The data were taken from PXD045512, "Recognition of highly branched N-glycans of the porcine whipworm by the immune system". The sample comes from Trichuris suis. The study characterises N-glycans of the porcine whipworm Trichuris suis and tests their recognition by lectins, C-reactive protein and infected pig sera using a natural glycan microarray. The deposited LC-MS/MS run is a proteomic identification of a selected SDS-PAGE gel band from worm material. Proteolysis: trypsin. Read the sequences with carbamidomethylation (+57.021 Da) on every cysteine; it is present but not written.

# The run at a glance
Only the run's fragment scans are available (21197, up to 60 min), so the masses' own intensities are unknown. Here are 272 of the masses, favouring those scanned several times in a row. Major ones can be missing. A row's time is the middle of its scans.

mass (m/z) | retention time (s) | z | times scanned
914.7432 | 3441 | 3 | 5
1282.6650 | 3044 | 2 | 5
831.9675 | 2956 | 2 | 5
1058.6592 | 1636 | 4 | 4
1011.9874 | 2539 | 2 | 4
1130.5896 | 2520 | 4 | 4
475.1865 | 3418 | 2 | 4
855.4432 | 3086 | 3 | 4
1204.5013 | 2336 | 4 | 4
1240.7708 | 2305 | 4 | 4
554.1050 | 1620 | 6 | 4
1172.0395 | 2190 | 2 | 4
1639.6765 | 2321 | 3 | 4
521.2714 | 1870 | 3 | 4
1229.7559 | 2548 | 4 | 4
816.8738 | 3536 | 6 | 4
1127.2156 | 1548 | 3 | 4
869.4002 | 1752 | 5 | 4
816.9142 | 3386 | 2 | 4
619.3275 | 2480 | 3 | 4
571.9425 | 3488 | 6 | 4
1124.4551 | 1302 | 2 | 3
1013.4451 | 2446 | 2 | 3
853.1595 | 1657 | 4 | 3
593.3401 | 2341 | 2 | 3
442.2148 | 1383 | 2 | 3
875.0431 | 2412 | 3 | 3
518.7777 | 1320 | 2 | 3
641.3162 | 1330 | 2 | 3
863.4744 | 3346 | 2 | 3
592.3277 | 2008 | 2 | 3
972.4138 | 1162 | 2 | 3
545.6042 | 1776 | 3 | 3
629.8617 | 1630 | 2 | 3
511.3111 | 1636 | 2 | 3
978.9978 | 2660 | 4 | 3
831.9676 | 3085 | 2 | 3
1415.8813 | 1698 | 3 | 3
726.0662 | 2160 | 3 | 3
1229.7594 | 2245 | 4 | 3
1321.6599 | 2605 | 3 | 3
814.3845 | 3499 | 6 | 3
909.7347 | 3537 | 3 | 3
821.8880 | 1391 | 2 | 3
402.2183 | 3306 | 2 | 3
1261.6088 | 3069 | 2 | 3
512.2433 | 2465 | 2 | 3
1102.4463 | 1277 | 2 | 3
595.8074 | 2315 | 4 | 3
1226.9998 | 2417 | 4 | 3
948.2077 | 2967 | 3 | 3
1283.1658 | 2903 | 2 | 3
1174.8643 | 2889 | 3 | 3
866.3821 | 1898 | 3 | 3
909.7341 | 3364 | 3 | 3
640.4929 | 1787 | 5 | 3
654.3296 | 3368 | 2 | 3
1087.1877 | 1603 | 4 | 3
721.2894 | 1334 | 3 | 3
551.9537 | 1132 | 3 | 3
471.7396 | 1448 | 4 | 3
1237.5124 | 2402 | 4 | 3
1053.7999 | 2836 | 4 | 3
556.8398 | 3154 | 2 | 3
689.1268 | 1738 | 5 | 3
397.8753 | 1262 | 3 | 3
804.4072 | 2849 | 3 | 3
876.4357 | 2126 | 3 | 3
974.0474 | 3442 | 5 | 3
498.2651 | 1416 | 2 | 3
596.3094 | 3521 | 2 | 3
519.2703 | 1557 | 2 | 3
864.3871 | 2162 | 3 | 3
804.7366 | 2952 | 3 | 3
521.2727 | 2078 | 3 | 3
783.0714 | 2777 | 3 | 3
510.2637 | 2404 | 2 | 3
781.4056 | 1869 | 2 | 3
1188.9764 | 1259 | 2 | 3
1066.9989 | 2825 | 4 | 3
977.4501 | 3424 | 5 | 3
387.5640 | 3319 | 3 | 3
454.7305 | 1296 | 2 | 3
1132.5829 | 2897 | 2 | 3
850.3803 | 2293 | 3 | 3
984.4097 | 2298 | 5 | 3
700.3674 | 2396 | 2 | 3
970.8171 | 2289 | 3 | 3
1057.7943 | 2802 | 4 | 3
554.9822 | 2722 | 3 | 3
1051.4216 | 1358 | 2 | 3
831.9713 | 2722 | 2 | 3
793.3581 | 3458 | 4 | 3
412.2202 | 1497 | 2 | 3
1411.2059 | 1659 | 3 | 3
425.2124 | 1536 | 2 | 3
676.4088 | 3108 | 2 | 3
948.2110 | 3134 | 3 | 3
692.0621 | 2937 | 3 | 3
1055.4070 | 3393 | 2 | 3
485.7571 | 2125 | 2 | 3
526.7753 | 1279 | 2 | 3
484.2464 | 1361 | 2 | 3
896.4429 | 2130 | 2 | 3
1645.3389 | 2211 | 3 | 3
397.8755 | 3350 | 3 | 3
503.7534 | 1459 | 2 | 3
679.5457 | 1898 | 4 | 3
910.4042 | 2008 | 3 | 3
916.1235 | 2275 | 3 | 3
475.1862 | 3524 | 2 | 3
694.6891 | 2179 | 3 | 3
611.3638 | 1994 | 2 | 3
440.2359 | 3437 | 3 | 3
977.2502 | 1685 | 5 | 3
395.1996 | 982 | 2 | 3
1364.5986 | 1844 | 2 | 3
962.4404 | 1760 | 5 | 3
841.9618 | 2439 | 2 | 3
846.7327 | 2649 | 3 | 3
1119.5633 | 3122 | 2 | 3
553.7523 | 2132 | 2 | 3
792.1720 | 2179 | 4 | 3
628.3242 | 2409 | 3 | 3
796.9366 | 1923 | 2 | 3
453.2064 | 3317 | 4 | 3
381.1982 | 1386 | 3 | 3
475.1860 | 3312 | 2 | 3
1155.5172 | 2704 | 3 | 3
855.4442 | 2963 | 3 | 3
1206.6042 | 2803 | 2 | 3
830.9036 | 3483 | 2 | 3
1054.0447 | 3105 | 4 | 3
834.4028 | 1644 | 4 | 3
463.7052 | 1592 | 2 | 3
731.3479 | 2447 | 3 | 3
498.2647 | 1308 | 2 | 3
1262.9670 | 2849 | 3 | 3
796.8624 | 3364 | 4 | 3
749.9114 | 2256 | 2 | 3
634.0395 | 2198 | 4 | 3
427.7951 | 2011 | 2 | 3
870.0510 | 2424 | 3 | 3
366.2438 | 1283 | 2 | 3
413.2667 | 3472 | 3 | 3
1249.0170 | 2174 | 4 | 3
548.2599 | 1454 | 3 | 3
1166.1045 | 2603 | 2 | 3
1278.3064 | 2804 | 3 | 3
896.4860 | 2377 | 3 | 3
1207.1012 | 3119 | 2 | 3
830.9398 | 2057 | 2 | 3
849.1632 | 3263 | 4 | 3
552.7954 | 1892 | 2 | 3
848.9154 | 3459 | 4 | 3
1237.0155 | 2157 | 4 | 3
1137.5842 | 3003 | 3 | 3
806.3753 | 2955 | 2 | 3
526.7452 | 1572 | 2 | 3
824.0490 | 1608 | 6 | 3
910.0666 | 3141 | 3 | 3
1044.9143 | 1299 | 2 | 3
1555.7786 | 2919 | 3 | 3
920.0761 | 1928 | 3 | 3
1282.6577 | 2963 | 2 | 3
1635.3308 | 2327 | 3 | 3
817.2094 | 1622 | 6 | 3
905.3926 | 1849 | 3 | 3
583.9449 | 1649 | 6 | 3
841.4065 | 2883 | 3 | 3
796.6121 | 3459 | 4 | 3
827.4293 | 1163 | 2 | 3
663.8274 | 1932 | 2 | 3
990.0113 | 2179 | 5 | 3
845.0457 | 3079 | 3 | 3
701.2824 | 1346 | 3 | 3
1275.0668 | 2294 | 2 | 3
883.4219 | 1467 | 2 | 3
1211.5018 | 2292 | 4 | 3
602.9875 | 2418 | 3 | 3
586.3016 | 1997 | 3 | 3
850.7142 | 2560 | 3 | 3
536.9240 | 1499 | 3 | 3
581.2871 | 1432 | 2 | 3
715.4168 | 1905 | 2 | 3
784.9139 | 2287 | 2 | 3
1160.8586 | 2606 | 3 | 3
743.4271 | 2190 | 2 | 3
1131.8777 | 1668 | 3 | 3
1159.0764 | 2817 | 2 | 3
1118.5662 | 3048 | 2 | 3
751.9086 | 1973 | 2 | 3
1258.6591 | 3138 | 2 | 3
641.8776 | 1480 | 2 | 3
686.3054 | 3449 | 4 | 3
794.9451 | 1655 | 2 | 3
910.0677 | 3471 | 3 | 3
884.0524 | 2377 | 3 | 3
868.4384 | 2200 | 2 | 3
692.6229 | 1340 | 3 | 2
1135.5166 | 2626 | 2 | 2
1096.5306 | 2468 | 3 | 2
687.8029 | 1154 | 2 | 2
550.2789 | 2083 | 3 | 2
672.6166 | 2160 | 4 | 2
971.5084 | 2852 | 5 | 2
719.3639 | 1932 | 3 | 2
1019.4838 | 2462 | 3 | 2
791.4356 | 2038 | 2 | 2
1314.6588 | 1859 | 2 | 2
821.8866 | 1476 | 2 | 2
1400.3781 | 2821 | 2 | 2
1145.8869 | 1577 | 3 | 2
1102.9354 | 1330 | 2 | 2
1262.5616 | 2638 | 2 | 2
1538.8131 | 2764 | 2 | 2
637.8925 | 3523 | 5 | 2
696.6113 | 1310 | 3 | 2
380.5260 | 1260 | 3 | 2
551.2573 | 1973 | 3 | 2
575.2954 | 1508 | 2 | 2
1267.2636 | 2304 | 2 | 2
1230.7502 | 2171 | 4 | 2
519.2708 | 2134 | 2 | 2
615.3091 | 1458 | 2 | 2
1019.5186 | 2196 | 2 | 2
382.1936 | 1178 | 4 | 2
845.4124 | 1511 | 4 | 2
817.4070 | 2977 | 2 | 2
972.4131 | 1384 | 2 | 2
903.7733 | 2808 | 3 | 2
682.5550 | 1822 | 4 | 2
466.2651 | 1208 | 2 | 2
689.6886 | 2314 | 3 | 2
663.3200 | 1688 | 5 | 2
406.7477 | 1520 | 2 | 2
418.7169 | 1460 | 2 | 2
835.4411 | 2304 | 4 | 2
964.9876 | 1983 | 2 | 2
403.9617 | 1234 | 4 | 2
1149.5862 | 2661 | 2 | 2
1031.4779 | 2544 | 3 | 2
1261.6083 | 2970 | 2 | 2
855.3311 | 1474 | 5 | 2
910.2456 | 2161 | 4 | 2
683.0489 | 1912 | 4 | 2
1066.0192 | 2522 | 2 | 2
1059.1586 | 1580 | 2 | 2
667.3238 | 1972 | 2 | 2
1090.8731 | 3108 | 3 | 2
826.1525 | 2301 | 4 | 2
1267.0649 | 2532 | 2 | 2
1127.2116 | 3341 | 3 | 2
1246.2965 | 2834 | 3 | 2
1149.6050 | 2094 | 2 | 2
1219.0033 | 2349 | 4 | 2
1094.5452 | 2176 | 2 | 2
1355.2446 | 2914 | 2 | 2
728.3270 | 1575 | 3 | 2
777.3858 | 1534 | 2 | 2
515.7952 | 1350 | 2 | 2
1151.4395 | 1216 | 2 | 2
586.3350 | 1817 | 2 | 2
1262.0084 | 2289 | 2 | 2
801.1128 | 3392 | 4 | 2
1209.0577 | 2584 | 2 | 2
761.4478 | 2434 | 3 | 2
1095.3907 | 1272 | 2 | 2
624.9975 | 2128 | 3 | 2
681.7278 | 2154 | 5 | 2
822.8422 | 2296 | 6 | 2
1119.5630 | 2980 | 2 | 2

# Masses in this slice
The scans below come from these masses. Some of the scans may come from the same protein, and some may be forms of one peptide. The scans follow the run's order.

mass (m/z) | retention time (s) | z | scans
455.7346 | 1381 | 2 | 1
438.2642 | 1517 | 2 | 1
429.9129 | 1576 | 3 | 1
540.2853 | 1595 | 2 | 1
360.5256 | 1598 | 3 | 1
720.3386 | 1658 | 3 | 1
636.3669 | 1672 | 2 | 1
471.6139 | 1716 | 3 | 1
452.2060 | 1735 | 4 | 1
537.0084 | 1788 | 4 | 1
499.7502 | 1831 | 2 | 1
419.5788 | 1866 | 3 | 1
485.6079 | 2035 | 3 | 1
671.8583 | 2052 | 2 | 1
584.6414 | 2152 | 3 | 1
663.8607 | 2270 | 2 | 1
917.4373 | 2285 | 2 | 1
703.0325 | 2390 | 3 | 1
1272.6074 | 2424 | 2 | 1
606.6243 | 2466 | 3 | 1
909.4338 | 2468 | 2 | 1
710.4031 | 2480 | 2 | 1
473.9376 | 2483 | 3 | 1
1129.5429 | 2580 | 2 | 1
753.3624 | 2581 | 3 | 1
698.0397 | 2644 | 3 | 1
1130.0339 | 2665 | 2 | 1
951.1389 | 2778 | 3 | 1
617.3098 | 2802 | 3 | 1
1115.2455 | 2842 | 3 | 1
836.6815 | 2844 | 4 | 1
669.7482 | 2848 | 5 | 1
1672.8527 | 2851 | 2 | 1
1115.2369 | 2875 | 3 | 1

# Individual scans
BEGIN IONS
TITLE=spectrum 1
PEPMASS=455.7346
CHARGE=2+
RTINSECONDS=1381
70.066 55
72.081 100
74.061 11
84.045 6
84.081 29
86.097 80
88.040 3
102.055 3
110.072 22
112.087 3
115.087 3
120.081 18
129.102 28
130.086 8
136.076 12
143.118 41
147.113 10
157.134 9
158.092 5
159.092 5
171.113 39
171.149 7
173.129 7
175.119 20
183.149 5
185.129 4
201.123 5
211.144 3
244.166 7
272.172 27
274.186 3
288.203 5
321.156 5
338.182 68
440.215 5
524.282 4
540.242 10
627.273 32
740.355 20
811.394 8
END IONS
Fragment assignments:
mz,ion
175.119,y1
338.182,y2
540.242,y4
627.273,y5
740.355,y6
811.394,y7
171.113,b2
158.092,y1-NH3
321.156,y2-NH3
143.118,a2
157.134,int(AL-CO)
173.129,int(LS-CO)
185.129,int(AL)
201.123,int(LS)
72.081,imm(V)
86.097,imm(L/I)
88.040,imm(D)
112.087,imm(R-NH3)
136.076,imm(Y)
Peptide: VALSSDYR (prob. 0.99)

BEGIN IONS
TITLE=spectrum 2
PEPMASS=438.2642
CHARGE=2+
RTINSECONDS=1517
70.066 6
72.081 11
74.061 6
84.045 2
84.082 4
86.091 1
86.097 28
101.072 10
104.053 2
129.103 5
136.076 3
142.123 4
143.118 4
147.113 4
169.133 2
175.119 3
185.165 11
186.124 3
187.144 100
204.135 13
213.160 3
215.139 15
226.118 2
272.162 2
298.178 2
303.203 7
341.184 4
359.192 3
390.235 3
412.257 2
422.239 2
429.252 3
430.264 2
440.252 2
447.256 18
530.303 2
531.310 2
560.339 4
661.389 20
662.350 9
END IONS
Fragment assignments:
mz,ion
147.113,y1
204.135,y2
303.203,y3
390.235,y4
447.256,y5
560.339,y6
661.389,y7
215.139,b2
129.103,y1-H2O
186.124,y2-H2O
272.162,y6-NH3^2+
298.178,b3-H2O
74.061,a1
187.144,a2
359.192,int(TIGS)
72.081,imm(V)
84.082,imm(K-NH3)
86.097,imm(L/I)
Peptide: TITIGSVGK (prob. 0.99)

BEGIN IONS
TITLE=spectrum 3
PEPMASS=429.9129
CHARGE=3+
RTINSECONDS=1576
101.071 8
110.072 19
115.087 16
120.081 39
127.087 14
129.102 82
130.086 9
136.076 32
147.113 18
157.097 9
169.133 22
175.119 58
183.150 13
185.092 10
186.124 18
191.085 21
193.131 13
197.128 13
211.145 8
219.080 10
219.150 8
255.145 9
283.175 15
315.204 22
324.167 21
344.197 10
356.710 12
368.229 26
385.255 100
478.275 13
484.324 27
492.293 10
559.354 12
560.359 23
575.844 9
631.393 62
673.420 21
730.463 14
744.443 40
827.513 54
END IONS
Fragment assignments:
mz,ion
175.119,y1
385.255,y3
193.131,y3^2+
484.324,y4
631.393,y5
730.463,y6
827.513,y7
219.080,b2
368.229,y3-NH3
191.085,a2
169.133,int(PV-CO)
183.150,int(PL-CO)
186.124,int(GK)
197.128,int(PV)
211.145,int(PL)
283.175,int(GKP)
344.197,int(PVF)
120.081,imm(F)
Peptide: M[+15.9949]AGGKPVFVPLR (prob. 0.99)

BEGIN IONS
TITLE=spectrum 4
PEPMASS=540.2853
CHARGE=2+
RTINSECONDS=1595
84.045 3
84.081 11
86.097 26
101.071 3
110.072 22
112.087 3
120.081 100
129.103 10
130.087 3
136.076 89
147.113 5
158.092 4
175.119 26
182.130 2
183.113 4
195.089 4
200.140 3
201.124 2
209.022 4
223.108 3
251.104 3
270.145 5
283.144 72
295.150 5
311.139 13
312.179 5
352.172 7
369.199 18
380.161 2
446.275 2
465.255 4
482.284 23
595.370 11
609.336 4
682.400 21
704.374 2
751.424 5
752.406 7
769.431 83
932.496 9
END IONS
Fragment assignments:
mz,ion
175.119,y1
312.179,y2
369.199,y3
482.284,y4
595.370,y5
682.400,y6
769.431,y7
932.496,y8
311.139,b2
158.092,y1-NH3
295.150,y2-NH3
352.172,y3-NH3
465.255,y4-NH3
751.424,y7-H2O
752.406,y7-NH3
380.161,b3-H2O
283.144,a2
183.113,int(SL-H2O)
195.089,int(GH)
201.124,int(SL)
223.108,int(YS-CO)
251.104,int(YS)
86.097,imm(L/I)
110.072,imm(H)
112.087,imm(R-NH3)
120.081,imm(F)
136.076,imm(Y)
Peptide: FYSSLLGHR (prob. 0.99)

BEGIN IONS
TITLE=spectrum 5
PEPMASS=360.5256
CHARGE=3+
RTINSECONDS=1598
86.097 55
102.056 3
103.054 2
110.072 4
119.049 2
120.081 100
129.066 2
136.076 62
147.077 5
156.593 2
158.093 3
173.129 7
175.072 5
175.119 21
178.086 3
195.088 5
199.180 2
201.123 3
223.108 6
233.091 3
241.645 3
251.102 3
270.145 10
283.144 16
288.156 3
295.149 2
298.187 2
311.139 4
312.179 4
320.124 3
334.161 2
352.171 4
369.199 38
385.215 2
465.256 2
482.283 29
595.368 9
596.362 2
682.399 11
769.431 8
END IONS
Same neutral mass as scan 4, at another charge and at about the same time. The peaks in common include scan 4's b2, y1, y2, y3, y4, y5, y6 and y7.
Fragment assignments:
mz,ion
175.119,y1
312.179,y2
156.593,y2^2+
369.199,y3
482.283,y4
241.645,y4^2+
595.368,y5
298.187,y5^2+
682.399,y6
769.431,y7
385.215,y7^2+
311.139,b2
158.093,y1-NH3
295.149,y2-NH3
352.171,y3-NH3
465.256,y4-NH3
283.144,a2
147.077,int(SS-CO)
173.129,int(SL-CO)
175.072,int(SS)
195.088,int(GH)
201.123,int(SL)
223.108,int(YS-CO)
233.091,int(YS-H2O)
251.102,int(YS)
270.145,int(SSL-H2O)
288.156,int(SSL)
86.097,imm(L/I)
110.072,imm(H)
120.081,imm(F)
136.076,imm(Y)
Peptide: FYSSLLGHR (prob. 0.99)

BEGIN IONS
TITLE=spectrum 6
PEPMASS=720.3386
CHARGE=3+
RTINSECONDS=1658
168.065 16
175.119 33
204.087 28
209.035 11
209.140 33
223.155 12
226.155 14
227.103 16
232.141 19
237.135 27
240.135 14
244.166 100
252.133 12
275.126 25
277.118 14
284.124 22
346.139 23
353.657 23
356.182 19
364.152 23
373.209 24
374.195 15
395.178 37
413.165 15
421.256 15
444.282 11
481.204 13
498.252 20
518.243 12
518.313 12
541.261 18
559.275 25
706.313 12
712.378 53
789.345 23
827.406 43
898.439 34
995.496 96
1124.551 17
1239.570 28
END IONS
Fragment assignments:
mz,ion
175.119,y1
421.256,y3
712.378,y5
827.406,y6
898.439,y7
995.496,y8
498.252,y8^2+
1124.551,y9
1239.570,y10
275.126,b2
374.195,b3
559.275,b5
706.313,b6
353.657,b6^2+
518.243,b9^2+
356.182,b3-H2O
541.261,b5-H2O
789.345,b7-H2O
395.178,b7-H2O^2+
209.140,int(HV-CO)
227.103,int(EP)
237.135,int(HV)
284.124,int(PAD)
413.165,int(DEPA)
Peptide: HHVGQM[+15.9949]TLDEPADYQFVR (prob. 0.99)

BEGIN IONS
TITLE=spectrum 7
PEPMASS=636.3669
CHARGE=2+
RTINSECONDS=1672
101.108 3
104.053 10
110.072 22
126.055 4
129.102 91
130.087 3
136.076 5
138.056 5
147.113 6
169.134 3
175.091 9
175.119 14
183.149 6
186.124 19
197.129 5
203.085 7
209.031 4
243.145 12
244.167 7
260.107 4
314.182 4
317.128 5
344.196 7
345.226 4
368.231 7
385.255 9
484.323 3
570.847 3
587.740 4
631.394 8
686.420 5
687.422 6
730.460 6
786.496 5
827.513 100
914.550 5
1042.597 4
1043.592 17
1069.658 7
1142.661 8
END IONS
Compared with scan 3, this peptide measures about 16.00 Da lighter. Recurring here: scan 3's y1, y3, y4, y5, y6 and y7. Shifted by that mass: scan 3's b2 to 203.085.
Fragment assignments:
mz,ion
175.119,y1
385.255,y3
484.323,y4
631.394,y5
730.460,y6
827.513,y7
1069.658,y10
570.847,y11^2+
203.085,b2
260.107,b3
317.128,b4
368.231,y3-NH3
175.091,a2
169.134,int(PV-CO)
186.124,int(GK)
197.129,int(PV)
243.145,int(GGK)
314.182,int(AGGK)
344.196,int(PVF)
101.108,imm(K)
104.053,imm(M)
Peptide: MAGGKPVFVPLR (prob. 0.99)

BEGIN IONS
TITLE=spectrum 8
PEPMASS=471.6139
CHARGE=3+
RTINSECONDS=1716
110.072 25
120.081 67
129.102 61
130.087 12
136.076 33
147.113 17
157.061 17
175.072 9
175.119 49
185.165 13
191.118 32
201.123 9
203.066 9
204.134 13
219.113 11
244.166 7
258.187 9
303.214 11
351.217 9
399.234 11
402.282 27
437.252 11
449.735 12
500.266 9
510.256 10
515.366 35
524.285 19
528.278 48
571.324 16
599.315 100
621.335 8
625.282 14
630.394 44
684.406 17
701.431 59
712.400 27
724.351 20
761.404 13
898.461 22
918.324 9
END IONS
Fragment assignments:
mz,ion
175.119,y1
303.214,y2
402.282,y3
515.366,y4
258.187,y4^2+
630.394,y5
701.431,y6
351.217,y6^2+
399.234,b3
528.278,b4
599.315,b5
712.400,b6
898.461,b8
449.735,b8^2+
684.406,y6-NH3
191.118,b3-H2O^2+
571.324,a5
Peptide: RELEAIADIVKR (prob. 0.99)

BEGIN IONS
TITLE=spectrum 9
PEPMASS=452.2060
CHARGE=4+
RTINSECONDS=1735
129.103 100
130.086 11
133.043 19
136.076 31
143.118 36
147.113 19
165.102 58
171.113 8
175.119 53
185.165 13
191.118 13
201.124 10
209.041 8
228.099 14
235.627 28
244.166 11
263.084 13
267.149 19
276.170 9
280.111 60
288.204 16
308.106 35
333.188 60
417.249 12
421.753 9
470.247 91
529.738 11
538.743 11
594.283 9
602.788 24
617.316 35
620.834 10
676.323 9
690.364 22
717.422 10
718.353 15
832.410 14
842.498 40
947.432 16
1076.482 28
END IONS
Fragment assignments:
mz,ion
175.119,y1
333.188,y3
470.247,y4
235.627,y4^2+
617.316,y5
832.410,y7
947.432,y8
1076.482,y9
538.743,y9^2+
602.788,y10^2+
676.323,y11^2+
308.106,b2
529.738,y9-H2O^2+
280.111,a2
276.170,int(FK)
133.043,imm(C(cam))
Peptide: FCFFKEDNTFHSAR (prob. 0.99)

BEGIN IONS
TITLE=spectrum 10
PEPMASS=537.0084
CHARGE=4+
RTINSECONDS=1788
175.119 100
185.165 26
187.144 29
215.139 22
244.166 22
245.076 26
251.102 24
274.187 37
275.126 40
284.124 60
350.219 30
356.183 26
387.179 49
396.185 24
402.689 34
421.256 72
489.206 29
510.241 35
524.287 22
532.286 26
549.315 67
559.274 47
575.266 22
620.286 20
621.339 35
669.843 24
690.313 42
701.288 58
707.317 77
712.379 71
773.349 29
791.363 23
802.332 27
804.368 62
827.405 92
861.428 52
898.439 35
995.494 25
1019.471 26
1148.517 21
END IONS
Fragment assignments:
mz,ion
175.119,y1
274.187,y2
421.256,y3
549.315,y4
712.379,y5
827.405,y6
898.439,y7
995.494,y8
620.286,y10^2+
275.126,b2
559.274,b5
690.313,b6
791.363,b7
396.185,b7^2+
1019.471,b9
510.241,b9^2+
1148.517,b10
532.286,y4-NH3
356.183,b3-H2O
773.349,b7-H2O
387.179,b7-H2O^2+
707.317,b13-H2O^2+
187.144,int(TL-CO)
215.139,int(TL)
245.076,int(DE)
284.124,int(PAD)
Peptide: HHVGQMTLDEPADYQFVR picked at isotope +2 (prob. 0.99)

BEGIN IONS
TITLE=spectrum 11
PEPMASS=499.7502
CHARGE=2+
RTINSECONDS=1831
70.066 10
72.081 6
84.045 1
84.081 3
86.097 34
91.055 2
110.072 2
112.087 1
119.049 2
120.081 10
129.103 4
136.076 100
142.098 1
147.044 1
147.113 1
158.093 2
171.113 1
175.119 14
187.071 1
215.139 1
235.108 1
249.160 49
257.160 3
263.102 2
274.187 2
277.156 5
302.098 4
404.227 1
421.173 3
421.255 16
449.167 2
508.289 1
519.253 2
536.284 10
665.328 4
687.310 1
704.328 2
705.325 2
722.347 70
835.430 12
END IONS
Fragment assignments:
mz,ion
175.119,y1
274.187,y2
421.255,y3
536.284,y4
665.328,y5
722.347,y6
835.430,y7
277.156,b2
158.093,y1-NH3
257.160,y2-NH3
404.227,y3-NH3
519.253,y4-NH3
705.325,y6-NH3
249.160,a2
171.113,int(LG)
187.071,int(GE)
235.108,int(DF-CO)
263.102,int(DF)
302.098,int(GED)
449.167,int(GEDF)
72.081,imm(V)
84.045,imm(E-H2O)
86.097,imm(L/I)
112.087,imm(R-NH3)
120.081,imm(F)
136.076,imm(Y)
Peptide: YLGEDFVR (prob. 0.99)

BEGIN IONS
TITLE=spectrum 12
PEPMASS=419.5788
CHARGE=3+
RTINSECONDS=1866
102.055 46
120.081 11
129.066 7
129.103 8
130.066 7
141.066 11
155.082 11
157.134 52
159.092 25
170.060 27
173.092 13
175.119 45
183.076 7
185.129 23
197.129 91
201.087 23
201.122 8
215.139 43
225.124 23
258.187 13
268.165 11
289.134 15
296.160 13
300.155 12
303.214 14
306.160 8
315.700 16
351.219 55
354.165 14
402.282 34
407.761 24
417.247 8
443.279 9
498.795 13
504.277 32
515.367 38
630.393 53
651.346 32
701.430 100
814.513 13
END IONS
Compared with scan 8, the neutral mass is about 156.11 Da lighter. The peaks in common include that scan's y1, y2, y3, y4, y4^2+, y5, y6 and y6^2+.
Fragment assignments:
mz,ion
175.119,y1
303.214,y2
402.282,y3
515.367,y4
258.187,y4^2+
630.393,y5
315.700,y5^2+
701.430,y6
351.219,y6^2+
814.513,y7
407.761,y7^2+
443.279,y8^2+
498.795,y9-H2O^2+
225.124,b2-H2O
354.165,b3-H2O
102.055,a1
215.139,a2
157.134,int(AI-CO)
173.092,int(EA-CO)
183.076,int(EA-H2O)
185.129,int(AI)
201.087,int(EA)
300.155,int(IAD)
Peptide: ELEAIADIVKR (prob. 0.99)

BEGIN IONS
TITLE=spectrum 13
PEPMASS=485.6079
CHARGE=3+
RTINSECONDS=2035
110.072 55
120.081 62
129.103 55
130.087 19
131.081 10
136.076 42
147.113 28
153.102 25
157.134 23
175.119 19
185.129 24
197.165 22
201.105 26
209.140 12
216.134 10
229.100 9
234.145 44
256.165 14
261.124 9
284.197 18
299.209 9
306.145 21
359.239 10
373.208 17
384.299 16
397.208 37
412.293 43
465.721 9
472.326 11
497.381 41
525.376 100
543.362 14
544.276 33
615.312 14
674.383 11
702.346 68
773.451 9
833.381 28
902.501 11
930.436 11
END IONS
Fragment assignments:
mz,ion
147.113,y1
234.145,y2
397.208,y3
544.276,y4
615.312,y5
702.346,y6
833.381,y7
930.436,y8
465.721,y8^2+
299.209,b3
412.293,b4
525.376,b5
129.103,y1-H2O
130.087,y1-NH3
216.134,y2-H2O
384.299,a4
497.381,a5
201.105,int(PM-CO)
229.100,int(PM)
284.197,int(LGL)
306.145,int(SAF)
120.081,imm(F)
136.076,imm(Y)
Peptide: KLGLIPMSAFYSK (prob. 0.99)

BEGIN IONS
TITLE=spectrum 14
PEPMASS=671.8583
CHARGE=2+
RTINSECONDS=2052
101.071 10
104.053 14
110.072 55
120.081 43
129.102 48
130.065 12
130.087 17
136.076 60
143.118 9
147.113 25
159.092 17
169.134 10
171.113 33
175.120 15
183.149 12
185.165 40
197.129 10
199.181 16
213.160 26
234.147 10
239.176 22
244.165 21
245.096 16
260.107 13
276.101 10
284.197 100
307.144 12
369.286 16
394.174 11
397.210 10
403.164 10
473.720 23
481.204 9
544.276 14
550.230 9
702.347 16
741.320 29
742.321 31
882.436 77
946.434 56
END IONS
Compared with scan 13, the neutral mass is about 112.10 Da lighter. Shared peaks include that scan's y1, y2, y3, y4 and y6.
Fragment assignments:
mz,ion
147.113,y1
234.147,y2
397.210,y3
544.276,y4
702.347,y6
946.434,y8
473.720,y8^2+
171.113,b2
284.197,b3
129.102,y1-H2O
130.087,y1-NH3
882.436,y8-CH4SO
143.118,a2
245.096,int(PM[+15.9949])
403.164,int(PM[+15.9949]SA)
550.230,int(PM[+15.9949]SAF)
104.053,imm(M)
120.081,imm(F)
136.076,imm(Y)
Peptide: LGLIPM[+15.9949]SAFYSK (prob. 0.99)

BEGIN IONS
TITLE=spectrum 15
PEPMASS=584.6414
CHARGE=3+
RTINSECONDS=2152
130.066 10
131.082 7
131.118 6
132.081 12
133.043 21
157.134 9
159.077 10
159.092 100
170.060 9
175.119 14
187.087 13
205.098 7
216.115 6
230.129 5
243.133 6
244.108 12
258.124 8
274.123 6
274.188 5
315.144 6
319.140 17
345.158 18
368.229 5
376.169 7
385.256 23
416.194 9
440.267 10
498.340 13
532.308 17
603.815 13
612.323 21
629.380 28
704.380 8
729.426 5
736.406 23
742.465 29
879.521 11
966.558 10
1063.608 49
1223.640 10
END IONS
Fragment assignments:
mz,ion
175.119,y1
385.256,y3
498.340,y4
629.380,y5
742.465,y6
879.521,y7
440.267,y7^2+
966.558,y8
1063.608,y9
532.308,y9^2+
1223.640,y10
612.323,y10^2+
704.380,y12^2+
159.077,b2
345.158,b3
416.194,b4
368.229,y3-NH3
603.815,y10-NH3^2+
131.082,a2
216.115,int(GW-CO)
230.129,int(WA-CO)
244.108,int(GW)
258.124,int(WA)
274.123,int(IC)
315.144,int(GWA)
133.043,imm(C(cam))
159.092,imm(W)
Peptide: TGWAICPSHLMIPLR (prob. 0.99)

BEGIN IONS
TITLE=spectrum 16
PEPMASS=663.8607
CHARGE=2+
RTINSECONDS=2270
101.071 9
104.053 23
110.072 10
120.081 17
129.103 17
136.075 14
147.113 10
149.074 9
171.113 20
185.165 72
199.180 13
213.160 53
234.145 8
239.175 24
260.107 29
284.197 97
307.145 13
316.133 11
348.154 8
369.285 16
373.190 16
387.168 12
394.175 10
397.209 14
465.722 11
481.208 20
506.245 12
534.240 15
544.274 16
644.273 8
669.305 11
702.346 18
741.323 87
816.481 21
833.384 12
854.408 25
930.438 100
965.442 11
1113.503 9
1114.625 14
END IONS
Relative to scan 14, this peptide measures about 16.00 Da lighter. Recurring here: that scan's b2, b3, y1, y2, y3, y4 and y6. Shifted by that mass, divided by the ion's charge: scan 14's y8 to 930.438, y8^2+ to 465.722.
Fragment assignments:
mz,ion
147.113,y1
234.145,y2
397.209,y3
544.274,y4
702.346,y6
833.384,y7
930.438,y8
465.722,y8^2+
171.113,b2
284.197,b3
129.103,y1-H2O
316.133,int(PMS)
387.168,int(PMSA)
534.240,int(PMSAF)
104.053,imm(M)
120.081,imm(F)
136.075,imm(Y)
Peptide: LGLIPMSAFYSK (prob. 0.99)
Likely also present: VLMQLPYSSCK (2+, m/z 663.33): b2 213.160, y2 307.145, y3 394.175, y4 481.208, y5 644.273, y6 741.323, y7 854.408, y9 1113.503

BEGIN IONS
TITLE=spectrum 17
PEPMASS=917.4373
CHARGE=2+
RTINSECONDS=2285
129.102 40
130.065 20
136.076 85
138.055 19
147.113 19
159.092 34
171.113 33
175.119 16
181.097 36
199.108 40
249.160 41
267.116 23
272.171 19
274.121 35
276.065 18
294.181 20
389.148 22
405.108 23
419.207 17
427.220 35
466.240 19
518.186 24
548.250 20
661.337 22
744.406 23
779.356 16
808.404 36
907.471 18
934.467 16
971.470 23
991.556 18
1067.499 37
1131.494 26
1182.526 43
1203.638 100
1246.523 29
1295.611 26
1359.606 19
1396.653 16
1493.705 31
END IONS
Fragment assignments:
mz,ion
175.119,y1
272.171,y2
419.207,y3
548.250,y4
661.337,y5
808.404,y6
971.470,y7
1131.494,y8
1246.523,y9
1359.606,y10
779.356,y12^2+
744.406,y6-CH4SO
907.471,y7-CH4SO
1067.499,y8-CH4SO
1182.526,y9-CH4SO
1295.611,y10-CH4SO
1396.653,y11-CH4SO
1493.705,y12-CH4SO
249.160,a2
389.148,int(LDC)
427.220,int(PTLD)
136.076,imm(Y)
Peptide: LYPTLDCYFLEM[+15.9949]PR (prob. 0.90)

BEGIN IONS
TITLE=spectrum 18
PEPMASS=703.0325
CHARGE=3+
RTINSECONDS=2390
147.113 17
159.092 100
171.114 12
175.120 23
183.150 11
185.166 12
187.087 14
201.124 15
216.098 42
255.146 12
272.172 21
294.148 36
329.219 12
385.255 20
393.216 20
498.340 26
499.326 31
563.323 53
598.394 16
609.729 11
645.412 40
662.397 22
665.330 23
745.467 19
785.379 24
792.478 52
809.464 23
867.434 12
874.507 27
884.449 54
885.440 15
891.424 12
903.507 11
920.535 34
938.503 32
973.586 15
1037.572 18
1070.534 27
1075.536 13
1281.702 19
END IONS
Fragment assignments:
mz,ion
147.113,y1
294.148,y2
393.216,y3
563.323,y5
662.397,y6
809.464,y7
938.503,y8
1037.572,y9
785.379,b7
884.449,b8
1070.534,b9
329.219,y3-CH4SO
499.326,y5-CH4SO
598.394,y6-CH4SO
745.467,y7-CH4SO
874.507,y8-CH4SO
171.114,int(GL)
159.092,imm(W)
Peptide: LKGNEENVWVEFVGLVM[+15.9949]K (prob. 0.99)

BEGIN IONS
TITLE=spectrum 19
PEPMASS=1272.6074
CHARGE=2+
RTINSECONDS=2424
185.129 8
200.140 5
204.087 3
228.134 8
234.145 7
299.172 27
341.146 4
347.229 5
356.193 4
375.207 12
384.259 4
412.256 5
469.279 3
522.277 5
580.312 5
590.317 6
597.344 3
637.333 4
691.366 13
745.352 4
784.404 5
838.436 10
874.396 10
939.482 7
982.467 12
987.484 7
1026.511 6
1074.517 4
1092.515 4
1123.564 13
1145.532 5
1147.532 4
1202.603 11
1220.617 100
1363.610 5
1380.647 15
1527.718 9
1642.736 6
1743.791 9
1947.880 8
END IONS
Fragment assignments:
mz,ion
234.145,y2
347.229,y3
590.317,y5
691.366,y6
838.436,y7
939.482,y8
1026.511,y9
1123.564,y10
1220.617,y11
1380.647,y12
1527.718,y13
1642.736,y14
1743.791,y15
1947.880,y17
185.129,b2
299.172,b3
412.256,b4
469.279,b5
1202.603,y11-H2O
1363.610,y12-NH3
580.312,b6-NH3
637.333,b7-NH3
784.404,b8-NH3
384.259,a4
200.140,int(LN-CO)
228.134,int(LN)
356.193,int(LGQG)
Peptide: ALNLGQGFTDFCPPSTFTNELSK (prob. 0.99)

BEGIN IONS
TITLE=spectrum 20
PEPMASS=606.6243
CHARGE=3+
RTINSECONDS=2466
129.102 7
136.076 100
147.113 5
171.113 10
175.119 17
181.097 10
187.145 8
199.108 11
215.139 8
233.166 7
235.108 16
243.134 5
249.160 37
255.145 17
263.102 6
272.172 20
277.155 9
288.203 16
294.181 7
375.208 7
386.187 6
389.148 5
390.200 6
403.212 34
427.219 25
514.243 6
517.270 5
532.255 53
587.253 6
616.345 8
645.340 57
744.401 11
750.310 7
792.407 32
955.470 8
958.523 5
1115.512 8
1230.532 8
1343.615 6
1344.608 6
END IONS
Against scan 17, this peptide measures about 16.01 Da lighter. Recurring here: scan 17's y1 and y2. Moved by the same mass: scan 17's y4 to 532.255, y5 to 645.340, y6 to 792.407, y7 to 955.470, y9 to 1230.532.
Fragment assignments:
mz,ion
175.119,y1
272.172,y2
403.212,y3
532.255,y4
645.340,y5
792.407,y6
955.470,y7
1115.512,y8
1230.532,y9
1343.615,y10
277.155,b2
255.145,y2-NH3
386.187,y3-NH3
514.243,y4-H2O
249.160,a2
171.113,int(PT-CO)
181.097,int(PT-H2O)
187.145,int(TL-CO)
199.108,int(PT)
215.139,int(TL)
243.134,int(LE)
389.148,int(LDC)
390.200,int(FLE)
427.219,int(PTLD)
587.253,int(PTLDC)
750.310,int(PTLDCY)
136.076,imm(Y)
1344.608,y10 13C
Peptide: LYPTLDCYFLEMPR (prob. 0.99)

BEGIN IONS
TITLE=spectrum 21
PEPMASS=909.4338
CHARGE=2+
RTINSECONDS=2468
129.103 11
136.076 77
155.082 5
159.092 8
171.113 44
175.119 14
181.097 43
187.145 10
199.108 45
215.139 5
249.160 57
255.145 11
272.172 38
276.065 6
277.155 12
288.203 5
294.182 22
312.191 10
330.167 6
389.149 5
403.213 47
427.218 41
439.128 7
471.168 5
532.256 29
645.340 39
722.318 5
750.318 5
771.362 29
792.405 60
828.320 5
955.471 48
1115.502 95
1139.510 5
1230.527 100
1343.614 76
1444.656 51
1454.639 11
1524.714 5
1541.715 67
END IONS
The same neutral mass as scan 20, at another charge and at about the same time. Recurring here: scan 20's y3, y4, y5, y6, y7, y8, y9 and y10.
Fragment assignments:
mz,ion
175.119,y1
272.172,y2
403.213,y3
532.256,y4
645.340,y5
792.405,y6
955.471,y7
1115.502,y8
1230.527,y9
1343.614,y10
1444.656,y11
1541.715,y12
771.362,y12^2+
277.155,b2
255.145,y2-NH3
249.160,a2
171.113,int(PT-CO)
181.097,int(PT-H2O)
187.145,int(TL-CO)
199.108,int(PT)
215.139,int(TL)
276.065,int(DC)
294.182,int(PTL-H2O)
312.191,int(PTL)
330.167,int(TLD)
389.149,int(LDC)
427.218,int(PTLD)
439.128,int(DCY)
471.168,int(CYF)
750.318,int(PTLDCY)
136.076,imm(Y)
Peptide: LYPTLDCYFLEMPR (prob. 0.99)

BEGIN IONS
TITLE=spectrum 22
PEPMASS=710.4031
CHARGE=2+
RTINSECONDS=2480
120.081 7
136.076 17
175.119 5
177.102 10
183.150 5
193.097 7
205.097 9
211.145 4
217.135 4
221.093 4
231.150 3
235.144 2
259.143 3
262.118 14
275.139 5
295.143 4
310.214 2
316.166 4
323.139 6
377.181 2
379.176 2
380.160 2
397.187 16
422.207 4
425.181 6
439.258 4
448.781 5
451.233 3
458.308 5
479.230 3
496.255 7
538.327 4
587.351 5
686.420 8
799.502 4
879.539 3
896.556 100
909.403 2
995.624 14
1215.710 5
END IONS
Fragment assignments:
mz,ion
175.119,y1
458.308,y4
587.351,y5
686.420,y6
799.502,y7
896.556,y8
448.781,y8^2+
995.624,y9
1215.710,y11
205.097,b2
262.118,b3
425.181,b4
177.102,a2
397.187,a4
183.150,int(PL-CO)
193.097,int(GY-CO)
211.145,int(PL)
221.093,int(GY)
310.214,int(VPL)
439.258,int(PLVE)
538.327,int(PLVEV)
120.081,imm(F)
136.076,imm(Y)
Peptide: GFGYVPLVEVLAR (prob. 0.99)

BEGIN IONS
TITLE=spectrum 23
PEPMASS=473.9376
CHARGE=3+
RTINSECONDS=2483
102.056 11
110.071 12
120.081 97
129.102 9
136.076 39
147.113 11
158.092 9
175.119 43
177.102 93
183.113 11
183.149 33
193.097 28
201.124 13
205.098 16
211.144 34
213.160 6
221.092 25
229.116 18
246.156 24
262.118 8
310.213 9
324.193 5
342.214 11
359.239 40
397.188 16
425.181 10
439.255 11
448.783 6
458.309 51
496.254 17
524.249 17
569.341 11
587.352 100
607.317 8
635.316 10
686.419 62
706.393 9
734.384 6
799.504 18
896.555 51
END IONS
Same neutral mass as scan 22, in a different charge state and at about the same time. Recurring here: scan 22's b4, y1, y4, y5, y6, y7, y8 and y8^2+.
Fragment assignments:
mz,ion
175.119,y1
246.156,y2
359.239,y3
458.309,y4
587.352,y5
686.419,y6
799.504,y7
896.555,y8
448.783,y8^2+
205.098,b2
262.118,b3
425.181,b4
524.249,b5
734.384,b7
158.092,y1-NH3
342.214,y3-NH3
569.341,y5-H2O
177.102,a2
397.188,a4
496.254,a5
706.393,a7
183.149,int(PL-CO)
193.097,int(GY-CO)
201.124,int(VE-CO)
211.144,int(PL)
213.160,int(LV)
221.092,int(GY)
229.116,int(VE)
310.213,int(VPL)
439.255,int(PLVE)
102.056,imm(E)
120.081,imm(F)
136.076,imm(Y)
Peptide: GFGYVPLVEVLAR (prob. 0.99)

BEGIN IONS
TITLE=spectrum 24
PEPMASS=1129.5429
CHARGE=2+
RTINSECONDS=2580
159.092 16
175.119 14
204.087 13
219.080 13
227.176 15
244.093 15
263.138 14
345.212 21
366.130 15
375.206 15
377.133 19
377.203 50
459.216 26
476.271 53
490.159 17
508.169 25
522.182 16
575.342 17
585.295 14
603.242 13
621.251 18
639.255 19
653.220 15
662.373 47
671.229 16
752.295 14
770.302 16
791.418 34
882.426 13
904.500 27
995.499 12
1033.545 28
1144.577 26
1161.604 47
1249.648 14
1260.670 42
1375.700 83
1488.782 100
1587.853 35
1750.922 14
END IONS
Fragment assignments:
mz,ion
377.203,y3
476.271,y4
575.342,y5
662.373,y6
791.418,y7
904.500,y8
1033.545,y9
1161.604,y10
1260.670,y11
1375.700,y12
1488.782,y13
1587.853,y14
1750.922,y15
219.080,b2
508.169,b5
671.229,b6
770.302,b7
1144.577,y10-NH3
490.159,b5-H2O
653.220,b6-H2O
752.295,b7-H2O
263.138,int(YV)
366.130,int(SDY)
377.133,int(SSSD)
Peptide: MSSSDYVLDVQELESVVTEK (prob. 0.99)

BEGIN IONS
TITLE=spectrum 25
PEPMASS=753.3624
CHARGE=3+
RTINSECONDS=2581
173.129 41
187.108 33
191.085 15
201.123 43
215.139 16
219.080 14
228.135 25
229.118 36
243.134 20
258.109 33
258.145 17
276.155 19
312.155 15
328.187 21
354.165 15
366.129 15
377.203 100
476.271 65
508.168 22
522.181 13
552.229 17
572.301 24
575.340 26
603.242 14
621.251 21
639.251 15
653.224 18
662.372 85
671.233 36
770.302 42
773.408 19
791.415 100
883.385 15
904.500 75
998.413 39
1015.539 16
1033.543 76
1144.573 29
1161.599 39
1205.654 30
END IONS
The same neutral mass as scan 24, at another charge and at about the same time. The peaks in common include scan 24's y3, y4, y5, y6, y7, y8, y9 and y10.
Fragment assignments:
mz,ion
276.155,y2
377.203,y3
476.271,y4
575.340,y5
662.372,y6
791.415,y7
904.500,y8
1033.543,y9
1161.599,y10
219.080,b2
508.168,b5
671.233,b6
770.302,b7
883.385,b8
998.413,b9
258.145,y2-H2O
773.408,y7-H2O
1015.539,y9-H2O
1144.573,y10-NH3
572.301,y10-H2O^2+
653.224,b6-H2O
191.085,a2
173.129,int(VT-CO)
187.108,int(SV)
201.123,int(VT)
215.139,int(EL-CO)
228.135,int(VQ)
229.118,int(LD)
243.134,int(EL)
258.109,int(QE)
328.187,int(VLD)
366.129,int(SDY)
Peptide: MSSSDYVLDVQELESVVTEK (prob. 0.99)

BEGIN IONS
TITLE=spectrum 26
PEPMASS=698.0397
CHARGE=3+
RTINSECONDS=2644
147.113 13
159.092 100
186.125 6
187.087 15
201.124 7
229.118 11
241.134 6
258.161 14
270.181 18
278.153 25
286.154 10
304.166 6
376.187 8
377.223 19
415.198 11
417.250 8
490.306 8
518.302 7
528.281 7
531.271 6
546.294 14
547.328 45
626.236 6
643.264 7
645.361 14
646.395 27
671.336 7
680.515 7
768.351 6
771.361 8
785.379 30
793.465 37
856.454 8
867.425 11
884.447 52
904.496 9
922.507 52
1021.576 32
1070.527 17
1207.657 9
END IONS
Fragment assignments:
mz,ion
147.113,y1
278.153,y2
377.223,y3
490.306,y4
547.328,y5
646.395,y6
793.465,y7
922.507,y8
1021.576,y9
1207.657,y10
671.336,b6
785.379,b7
884.447,b8
1070.527,b9
904.496,y8-H2O
768.351,b7-NH3
867.425,b8-NH3
856.454,a8
186.125,int(KG)
201.124,int(VE-CO)
229.118,int(VE)
258.161,int(VW-CO)
270.181,int(VGL)
286.154,int(VW)
304.166,int(FVG)
376.187,int(VEF)
415.198,int(WVE)
417.250,int(FVGL)
159.092,imm(W)
Peptide: LKGNEENVWVEFVGLVMK picked at isotope +1 (prob. 0.99)

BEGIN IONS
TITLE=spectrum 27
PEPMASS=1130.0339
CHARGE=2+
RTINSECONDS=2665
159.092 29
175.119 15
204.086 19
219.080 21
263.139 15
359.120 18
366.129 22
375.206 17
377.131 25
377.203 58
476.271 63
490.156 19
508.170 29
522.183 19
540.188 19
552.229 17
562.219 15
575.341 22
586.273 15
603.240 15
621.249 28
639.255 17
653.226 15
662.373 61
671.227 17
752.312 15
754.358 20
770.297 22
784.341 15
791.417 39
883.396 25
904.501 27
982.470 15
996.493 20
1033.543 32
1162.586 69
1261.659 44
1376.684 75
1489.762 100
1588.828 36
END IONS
Relative to scan 24, the neutral mass is about 0.98 Da heavier. Shared peaks include that scan's b7, y3, y4, y5, y6, y7, y8 and y9. Shifted by that mass: that scan's y10 to 1162.586, y11 to 1261.659, y12 to 1376.684, y13 to 1489.762, y14 to 1588.828.
Fragment assignments:
mz,ion
377.203,y3
476.271,y4
575.341,y5
662.373,y6
791.417,y7
904.501,y8
1033.543,y9
1162.586,y10
1261.659,y11
1376.684,y12
1489.762,y13
1588.828,y14
219.080,b2
508.170,b5
671.227,b6
770.297,b7
883.396,b8
490.156,b5-H2O
653.226,b6-H2O
263.139,int(YV)
366.129,int(SDY)
377.131,int(SSSD)
Peptide: MSSSDYVLDVQ[+0.9840]ELESVVTEK (prob. 0.99)

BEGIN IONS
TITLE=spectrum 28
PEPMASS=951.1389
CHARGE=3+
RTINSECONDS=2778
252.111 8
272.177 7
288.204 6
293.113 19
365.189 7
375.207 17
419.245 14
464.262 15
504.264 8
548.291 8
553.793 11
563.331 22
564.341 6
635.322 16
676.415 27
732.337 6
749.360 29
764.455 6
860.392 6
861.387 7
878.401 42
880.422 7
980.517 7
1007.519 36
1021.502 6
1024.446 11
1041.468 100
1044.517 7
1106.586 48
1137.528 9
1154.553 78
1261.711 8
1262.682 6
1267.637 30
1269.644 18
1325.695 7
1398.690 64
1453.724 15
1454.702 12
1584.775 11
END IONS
Fragment assignments:
mz,ion
288.204,y2
419.245,y3
548.291,y4
635.322,y5
749.360,y6
878.401,y7
1041.468,y8
1154.553,y9
1267.637,y10
1453.724,y11
252.111,b2
365.189,b3
464.262,b4
563.331,b5
676.415,b6
1007.519,b9
504.264,b9^2+
1106.586,b10
553.793,b10^2+
1269.644,b11
1398.690,b12
1584.775,b13
732.337,y6-NH3
860.392,y7-H2O
861.387,y7-NH3
1024.446,y8-NH3
1137.528,y9-NH3
293.113,int(YE)
Peptide: HNLVVISDEVYEWLIYENSEMIR (prob. 0.99)

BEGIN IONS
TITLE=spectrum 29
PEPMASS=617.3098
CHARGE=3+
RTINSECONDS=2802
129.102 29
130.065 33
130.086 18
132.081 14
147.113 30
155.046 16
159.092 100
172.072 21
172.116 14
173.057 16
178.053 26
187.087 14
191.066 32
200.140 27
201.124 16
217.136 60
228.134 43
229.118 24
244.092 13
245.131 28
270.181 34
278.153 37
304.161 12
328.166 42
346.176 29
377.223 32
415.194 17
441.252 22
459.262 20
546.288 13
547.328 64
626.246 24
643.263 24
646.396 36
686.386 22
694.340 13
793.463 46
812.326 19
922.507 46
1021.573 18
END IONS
Fragment assignments:
mz,ion
147.113,y1
278.153,y2
377.223,y3
547.328,y5
646.396,y6
793.463,y7
922.507,y8
1021.573,y9
172.072,b2
643.263,b6
129.102,y1-H2O
130.086,y1-NH3
155.046,b2-NH3
626.246,b6-NH3
812.326,b7-NH3
201.124,int(VE-CO)
229.118,int(VE)
244.092,int(NE)
270.181,int(VGL)
415.194,int(WVE)
159.092,imm(W)
Peptide: GNEENVWVEFVGLVMK (prob. 0.99)

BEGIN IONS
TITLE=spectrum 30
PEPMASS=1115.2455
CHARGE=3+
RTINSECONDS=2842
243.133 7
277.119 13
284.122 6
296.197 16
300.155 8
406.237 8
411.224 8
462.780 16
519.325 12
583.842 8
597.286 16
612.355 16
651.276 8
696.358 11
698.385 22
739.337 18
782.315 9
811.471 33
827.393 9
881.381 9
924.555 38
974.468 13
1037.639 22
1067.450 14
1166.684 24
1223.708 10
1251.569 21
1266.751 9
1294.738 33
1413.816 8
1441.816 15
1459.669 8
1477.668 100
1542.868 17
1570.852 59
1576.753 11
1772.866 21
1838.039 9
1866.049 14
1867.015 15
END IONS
Fragment assignments:
mz,ion
411.224,y3
597.286,y5
696.358,y6
827.393,y7
974.468,y8
1251.569,y11
1477.668,y13
739.337,y13^2+
1576.753,y14
1772.866,y16
698.385,b6
811.471,b7
406.237,b7^2+
924.555,b8
462.780,b8^2+
1037.639,b9
519.325,b9^2+
1166.684,b10
583.842,b10^2+
1223.708,b11
612.355,b11^2+
1294.738,b12
1441.816,b13
1570.852,b14
1866.049,b17
1459.669,y13-H2O
1266.751,a12
1413.816,a13
1838.039,a17
243.133,int(EI)
277.119,int(FE)
284.122,int(PEG)
296.197,int(PVV)
300.155,int(LEG)
651.276,int(PEGGYF)
Peptide: RDLLAEILLEGAFEPVVPEGGYFMVADYTK picked at isotope +1 (prob. 0.99)

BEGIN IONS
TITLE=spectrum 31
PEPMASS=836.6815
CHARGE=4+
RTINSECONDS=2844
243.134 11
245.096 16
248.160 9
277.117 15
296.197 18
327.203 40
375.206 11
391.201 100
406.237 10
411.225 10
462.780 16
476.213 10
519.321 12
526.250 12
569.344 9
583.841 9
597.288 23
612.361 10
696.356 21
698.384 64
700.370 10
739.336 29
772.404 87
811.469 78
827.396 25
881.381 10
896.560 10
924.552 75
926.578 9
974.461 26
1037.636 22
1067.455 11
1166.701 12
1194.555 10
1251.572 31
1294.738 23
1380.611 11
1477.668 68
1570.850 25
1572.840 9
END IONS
Fragment assignments:
mz,ion
248.160,y2
411.225,y3
526.250,y4
597.288,y5
696.356,y6
827.396,y7
974.461,y8
1194.555,y10
1251.572,y11
1380.611,y12
1477.668,y13
739.336,y13^2+
569.344,b5
698.384,b6
811.469,b7
406.237,b7^2+
924.552,b8
462.780,b8^2+
1037.636,b9
519.321,b9^2+
583.841,b10^2+
612.361,b11^2+
1294.738,b12
1570.850,b14
896.560,a8
243.134,int(EI)
277.117,int(FE)
296.197,int(PVV)
Peptide: RDLLAEILLEGAFEPVVPEGGYFMVADYTK picked at isotope +1 (prob. 0.99)

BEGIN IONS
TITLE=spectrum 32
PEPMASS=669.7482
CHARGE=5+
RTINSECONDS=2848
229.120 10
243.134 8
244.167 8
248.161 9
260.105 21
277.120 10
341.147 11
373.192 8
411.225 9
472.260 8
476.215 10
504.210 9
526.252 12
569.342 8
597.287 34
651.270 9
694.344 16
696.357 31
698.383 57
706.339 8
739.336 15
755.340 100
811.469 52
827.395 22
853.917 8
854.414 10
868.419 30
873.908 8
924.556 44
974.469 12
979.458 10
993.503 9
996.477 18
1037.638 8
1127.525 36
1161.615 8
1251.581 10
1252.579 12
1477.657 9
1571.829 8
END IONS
Fragment assignments:
mz,ion
248.161,y2
411.225,y3
526.252,y4
597.287,y5
696.357,y6
827.395,y7
974.469,y8
1251.581,y11
1477.657,y13
739.336,y13^2+
569.342,b5
698.383,b6
811.469,b7
924.556,b8
1037.638,b9
229.120,int(DL)
243.134,int(EI)
277.120,int(FE)
341.147,int(PEGG)
504.210,int(PEGGY)
1252.579,y11 13C
Peptide: RDLLAEILLEGAFEPVVPEGGYFMVADYTK picked at isotope +2 (prob. 0.90)

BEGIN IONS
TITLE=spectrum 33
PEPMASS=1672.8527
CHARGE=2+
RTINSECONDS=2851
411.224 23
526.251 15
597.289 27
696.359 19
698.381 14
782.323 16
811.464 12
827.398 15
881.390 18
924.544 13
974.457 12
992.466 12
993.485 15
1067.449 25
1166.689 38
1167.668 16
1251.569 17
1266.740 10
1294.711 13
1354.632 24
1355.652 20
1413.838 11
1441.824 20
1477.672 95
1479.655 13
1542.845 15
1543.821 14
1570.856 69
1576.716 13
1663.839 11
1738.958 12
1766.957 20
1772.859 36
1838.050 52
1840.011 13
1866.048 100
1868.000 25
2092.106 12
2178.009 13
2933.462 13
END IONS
Fragment assignments:
mz,ion
411.224,y3
526.251,y4
597.289,y5
696.359,y6
827.398,y7
974.457,y8
1251.569,y11
1477.672,y13
1576.716,y14
1772.859,y16
698.381,b6
811.464,b7
924.544,b8
1166.689,b10
1294.711,b12
1441.824,b13
1570.856,b14
1766.957,b16
1866.048,b17
2092.106,b19
1266.740,a12
1542.845,a14
1838.050,a17
Peptide: RDLLAEILLEGAFEPVVPEGGYFMVADYTK picked at isotope +2 (prob. 0.99)

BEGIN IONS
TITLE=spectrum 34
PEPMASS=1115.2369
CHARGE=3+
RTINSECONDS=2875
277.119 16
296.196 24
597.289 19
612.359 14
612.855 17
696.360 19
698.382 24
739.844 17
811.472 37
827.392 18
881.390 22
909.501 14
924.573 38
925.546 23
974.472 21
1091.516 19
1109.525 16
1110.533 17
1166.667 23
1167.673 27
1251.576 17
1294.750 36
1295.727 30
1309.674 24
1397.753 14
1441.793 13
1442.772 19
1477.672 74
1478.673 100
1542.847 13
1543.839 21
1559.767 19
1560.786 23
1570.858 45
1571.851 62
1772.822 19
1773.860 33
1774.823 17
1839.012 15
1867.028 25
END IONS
Fragment assignments:
mz,ion
597.289,y5
696.360,y6
827.392,y7
974.472,y8
1251.576,y11
1477.672,y13
1772.822,y16
698.382,b6
811.472,b7
1166.667,b10
612.359,b11^2+
1294.750,b12
1441.793,b13
1570.858,b14
296.196,int(PVV)
612.855,b11^2+ 13C
1167.673,b10 13C
1478.673,y13 13C
1571.851,b14 13C
Peptide: RDLLAEILLEGAFEPVVPEGGYFMVADYTK picked at isotope +1 (prob. 0.90)

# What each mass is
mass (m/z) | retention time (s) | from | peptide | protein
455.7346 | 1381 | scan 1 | VALSSDYR | 40S ribosomal protein S8 (A0A085NCE9)
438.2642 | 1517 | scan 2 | TITIGSVGK | 40S ribosomal protein S8 (A0A085NCE9)
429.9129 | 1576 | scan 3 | M[+15.9949]AGGKPVFVPLR | 40S ribosomal protein S8 (A0A085NCE9)
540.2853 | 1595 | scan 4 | FYSSLLGHR | 40S ribosomal protein S8 (A0A085NCE9)
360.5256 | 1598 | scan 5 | FYSSLLGHR | 40S ribosomal protein S8 (A0A085NCE9)
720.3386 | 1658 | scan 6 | HHVGQM[+15.9949]TLDEPADYQFVR | 40S ribosomal protein S8 (A0A085NCE9)
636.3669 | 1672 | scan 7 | MAGGKPVFVPLR | 40S ribosomal protein S8 (A0A085NCE9)
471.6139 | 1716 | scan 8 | RELEAIADIVKR | 40S ribosomal protein S8 (A0A085NCE9)
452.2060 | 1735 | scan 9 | FCFFKEDNTFHSAR | 40S ribosomal protein S8 (A0A085NCE9)
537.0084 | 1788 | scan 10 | HHVGQMTLDEPADYQFVR picked at isotope +2 | 40S ribosomal protein S8 (A0A085NCE9)
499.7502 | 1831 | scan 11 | YLGEDFVR | 40S ribosomal protein S8 (A0A085NCE9)
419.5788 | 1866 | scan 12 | ELEAIADIVKR | 40S ribosomal protein S8 (A0A085NCE9)
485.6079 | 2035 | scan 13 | KLGLIPMSAFYSK | 40S ribosomal protein S8 (A0A085NCE9)
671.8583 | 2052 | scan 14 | LGLIPM[+15.9949]SAFYSK | 40S ribosomal protein S8 (A0A085NCE9)
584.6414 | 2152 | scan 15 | TGWAICPSHLMIPLR | 40S ribosomal protein S8 (A0A085NCE9)
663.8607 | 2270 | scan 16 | LGLIPMSAFYSK | 40S ribosomal protein S8 (A0A085NCE9)
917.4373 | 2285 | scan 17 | LYPTLDCYFLEM[+15.9949]PR | 40S ribosomal protein S8 (A0A085NCE9)
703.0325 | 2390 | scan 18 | LKGNEENVWVEFVGLVM[+15.9949]K | 40S ribosomal protein S8 (A0A085NCE9)
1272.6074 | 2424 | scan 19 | ALNLGQGFTDFCPPSTFTNELSK | 40S ribosomal protein S8 (A0A085NCE9)
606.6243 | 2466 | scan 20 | LYPTLDCYFLEMPR | 40S ribosomal protein S8 (A0A085NCE9)
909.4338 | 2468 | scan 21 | LYPTLDCYFLEMPR | 40S ribosomal protein S8 (A0A085NCE9)
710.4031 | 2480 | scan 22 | GFGYVPLVEVLAR | 40S ribosomal protein S8 (A0A085NCE9)
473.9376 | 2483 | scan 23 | GFGYVPLVEVLAR | 40S ribosomal protein S8 (A0A085NCE9)
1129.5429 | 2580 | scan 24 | MSSSDYVLDVQELESVVTEK | 40S ribosomal protein S8 (A0A085NCE9)
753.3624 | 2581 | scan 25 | MSSSDYVLDVQELESVVTEK | 40S ribosomal protein S8 (A0A085NCE9)
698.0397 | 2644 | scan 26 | LKGNEENVWVEFVGLVMK picked at isotope +1 | 40S ribosomal protein S8 (A0A085NCE9)
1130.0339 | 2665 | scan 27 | MSSSDYVLDVQ[+0.9840]ELESVVTEK | 40S ribosomal protein S8 (A0A085NCE9)
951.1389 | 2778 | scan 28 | HNLVVISDEVYEWLIYENSEMIR | 40S ribosomal protein S8 (A0A085NCE9)
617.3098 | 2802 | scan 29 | GNEENVWVEFVGLVMK | 40S ribosomal protein S8 (A0A085NCE9)
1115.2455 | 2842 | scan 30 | RDLLAEILLEGAFEPVVPEGGYFMVADYTK picked at isotope +1 | 40S ribosomal protein S8 (A0A085NCE9)
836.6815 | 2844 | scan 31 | RDLLAEILLEGAFEPVVPEGGYFMVADYTK picked at isotope +1 | 40S ribosomal protein S8 (A0A085NCE9)
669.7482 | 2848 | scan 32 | RDLLAEILLEGAFEPVVPEGGYFMVADYTK picked at isotope +2 | 40S ribosomal protein S8 (A0A085NCE9)
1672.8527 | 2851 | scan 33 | RDLLAEILLEGAFEPVVPEGGYFMVADYTK picked at isotope +2 | 40S ribosomal protein S8 (A0A085NCE9)
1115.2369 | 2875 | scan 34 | RDLLAEILLEGAFEPVVPEGGYFMVADYTK picked at isotope +1 | 40S ribosomal protein S8 (A0A085NCE9)

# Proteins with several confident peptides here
- Scans 1, 2, 3, 4, 5, 6, 7, 8, 9, 10, 11, 12, 13, 14, 15, 16, 17, 18, 19, 20, 21, 22, 23, 24, 25, 26, 27, 28, 29, 30, 31, 32, 33 and 34: 20 peptides of 40S ribosomal protein S8 (M514_07452, A0A085NCE9). These scans cover residues 719-736, 739-769, 776-797, 859-870, 879-898, 918-952, 979-987, 996-1010, 1038-1051, 1057-1086, 1089-1106, 1117-1129 and 1133-1154 of its 1161 residues.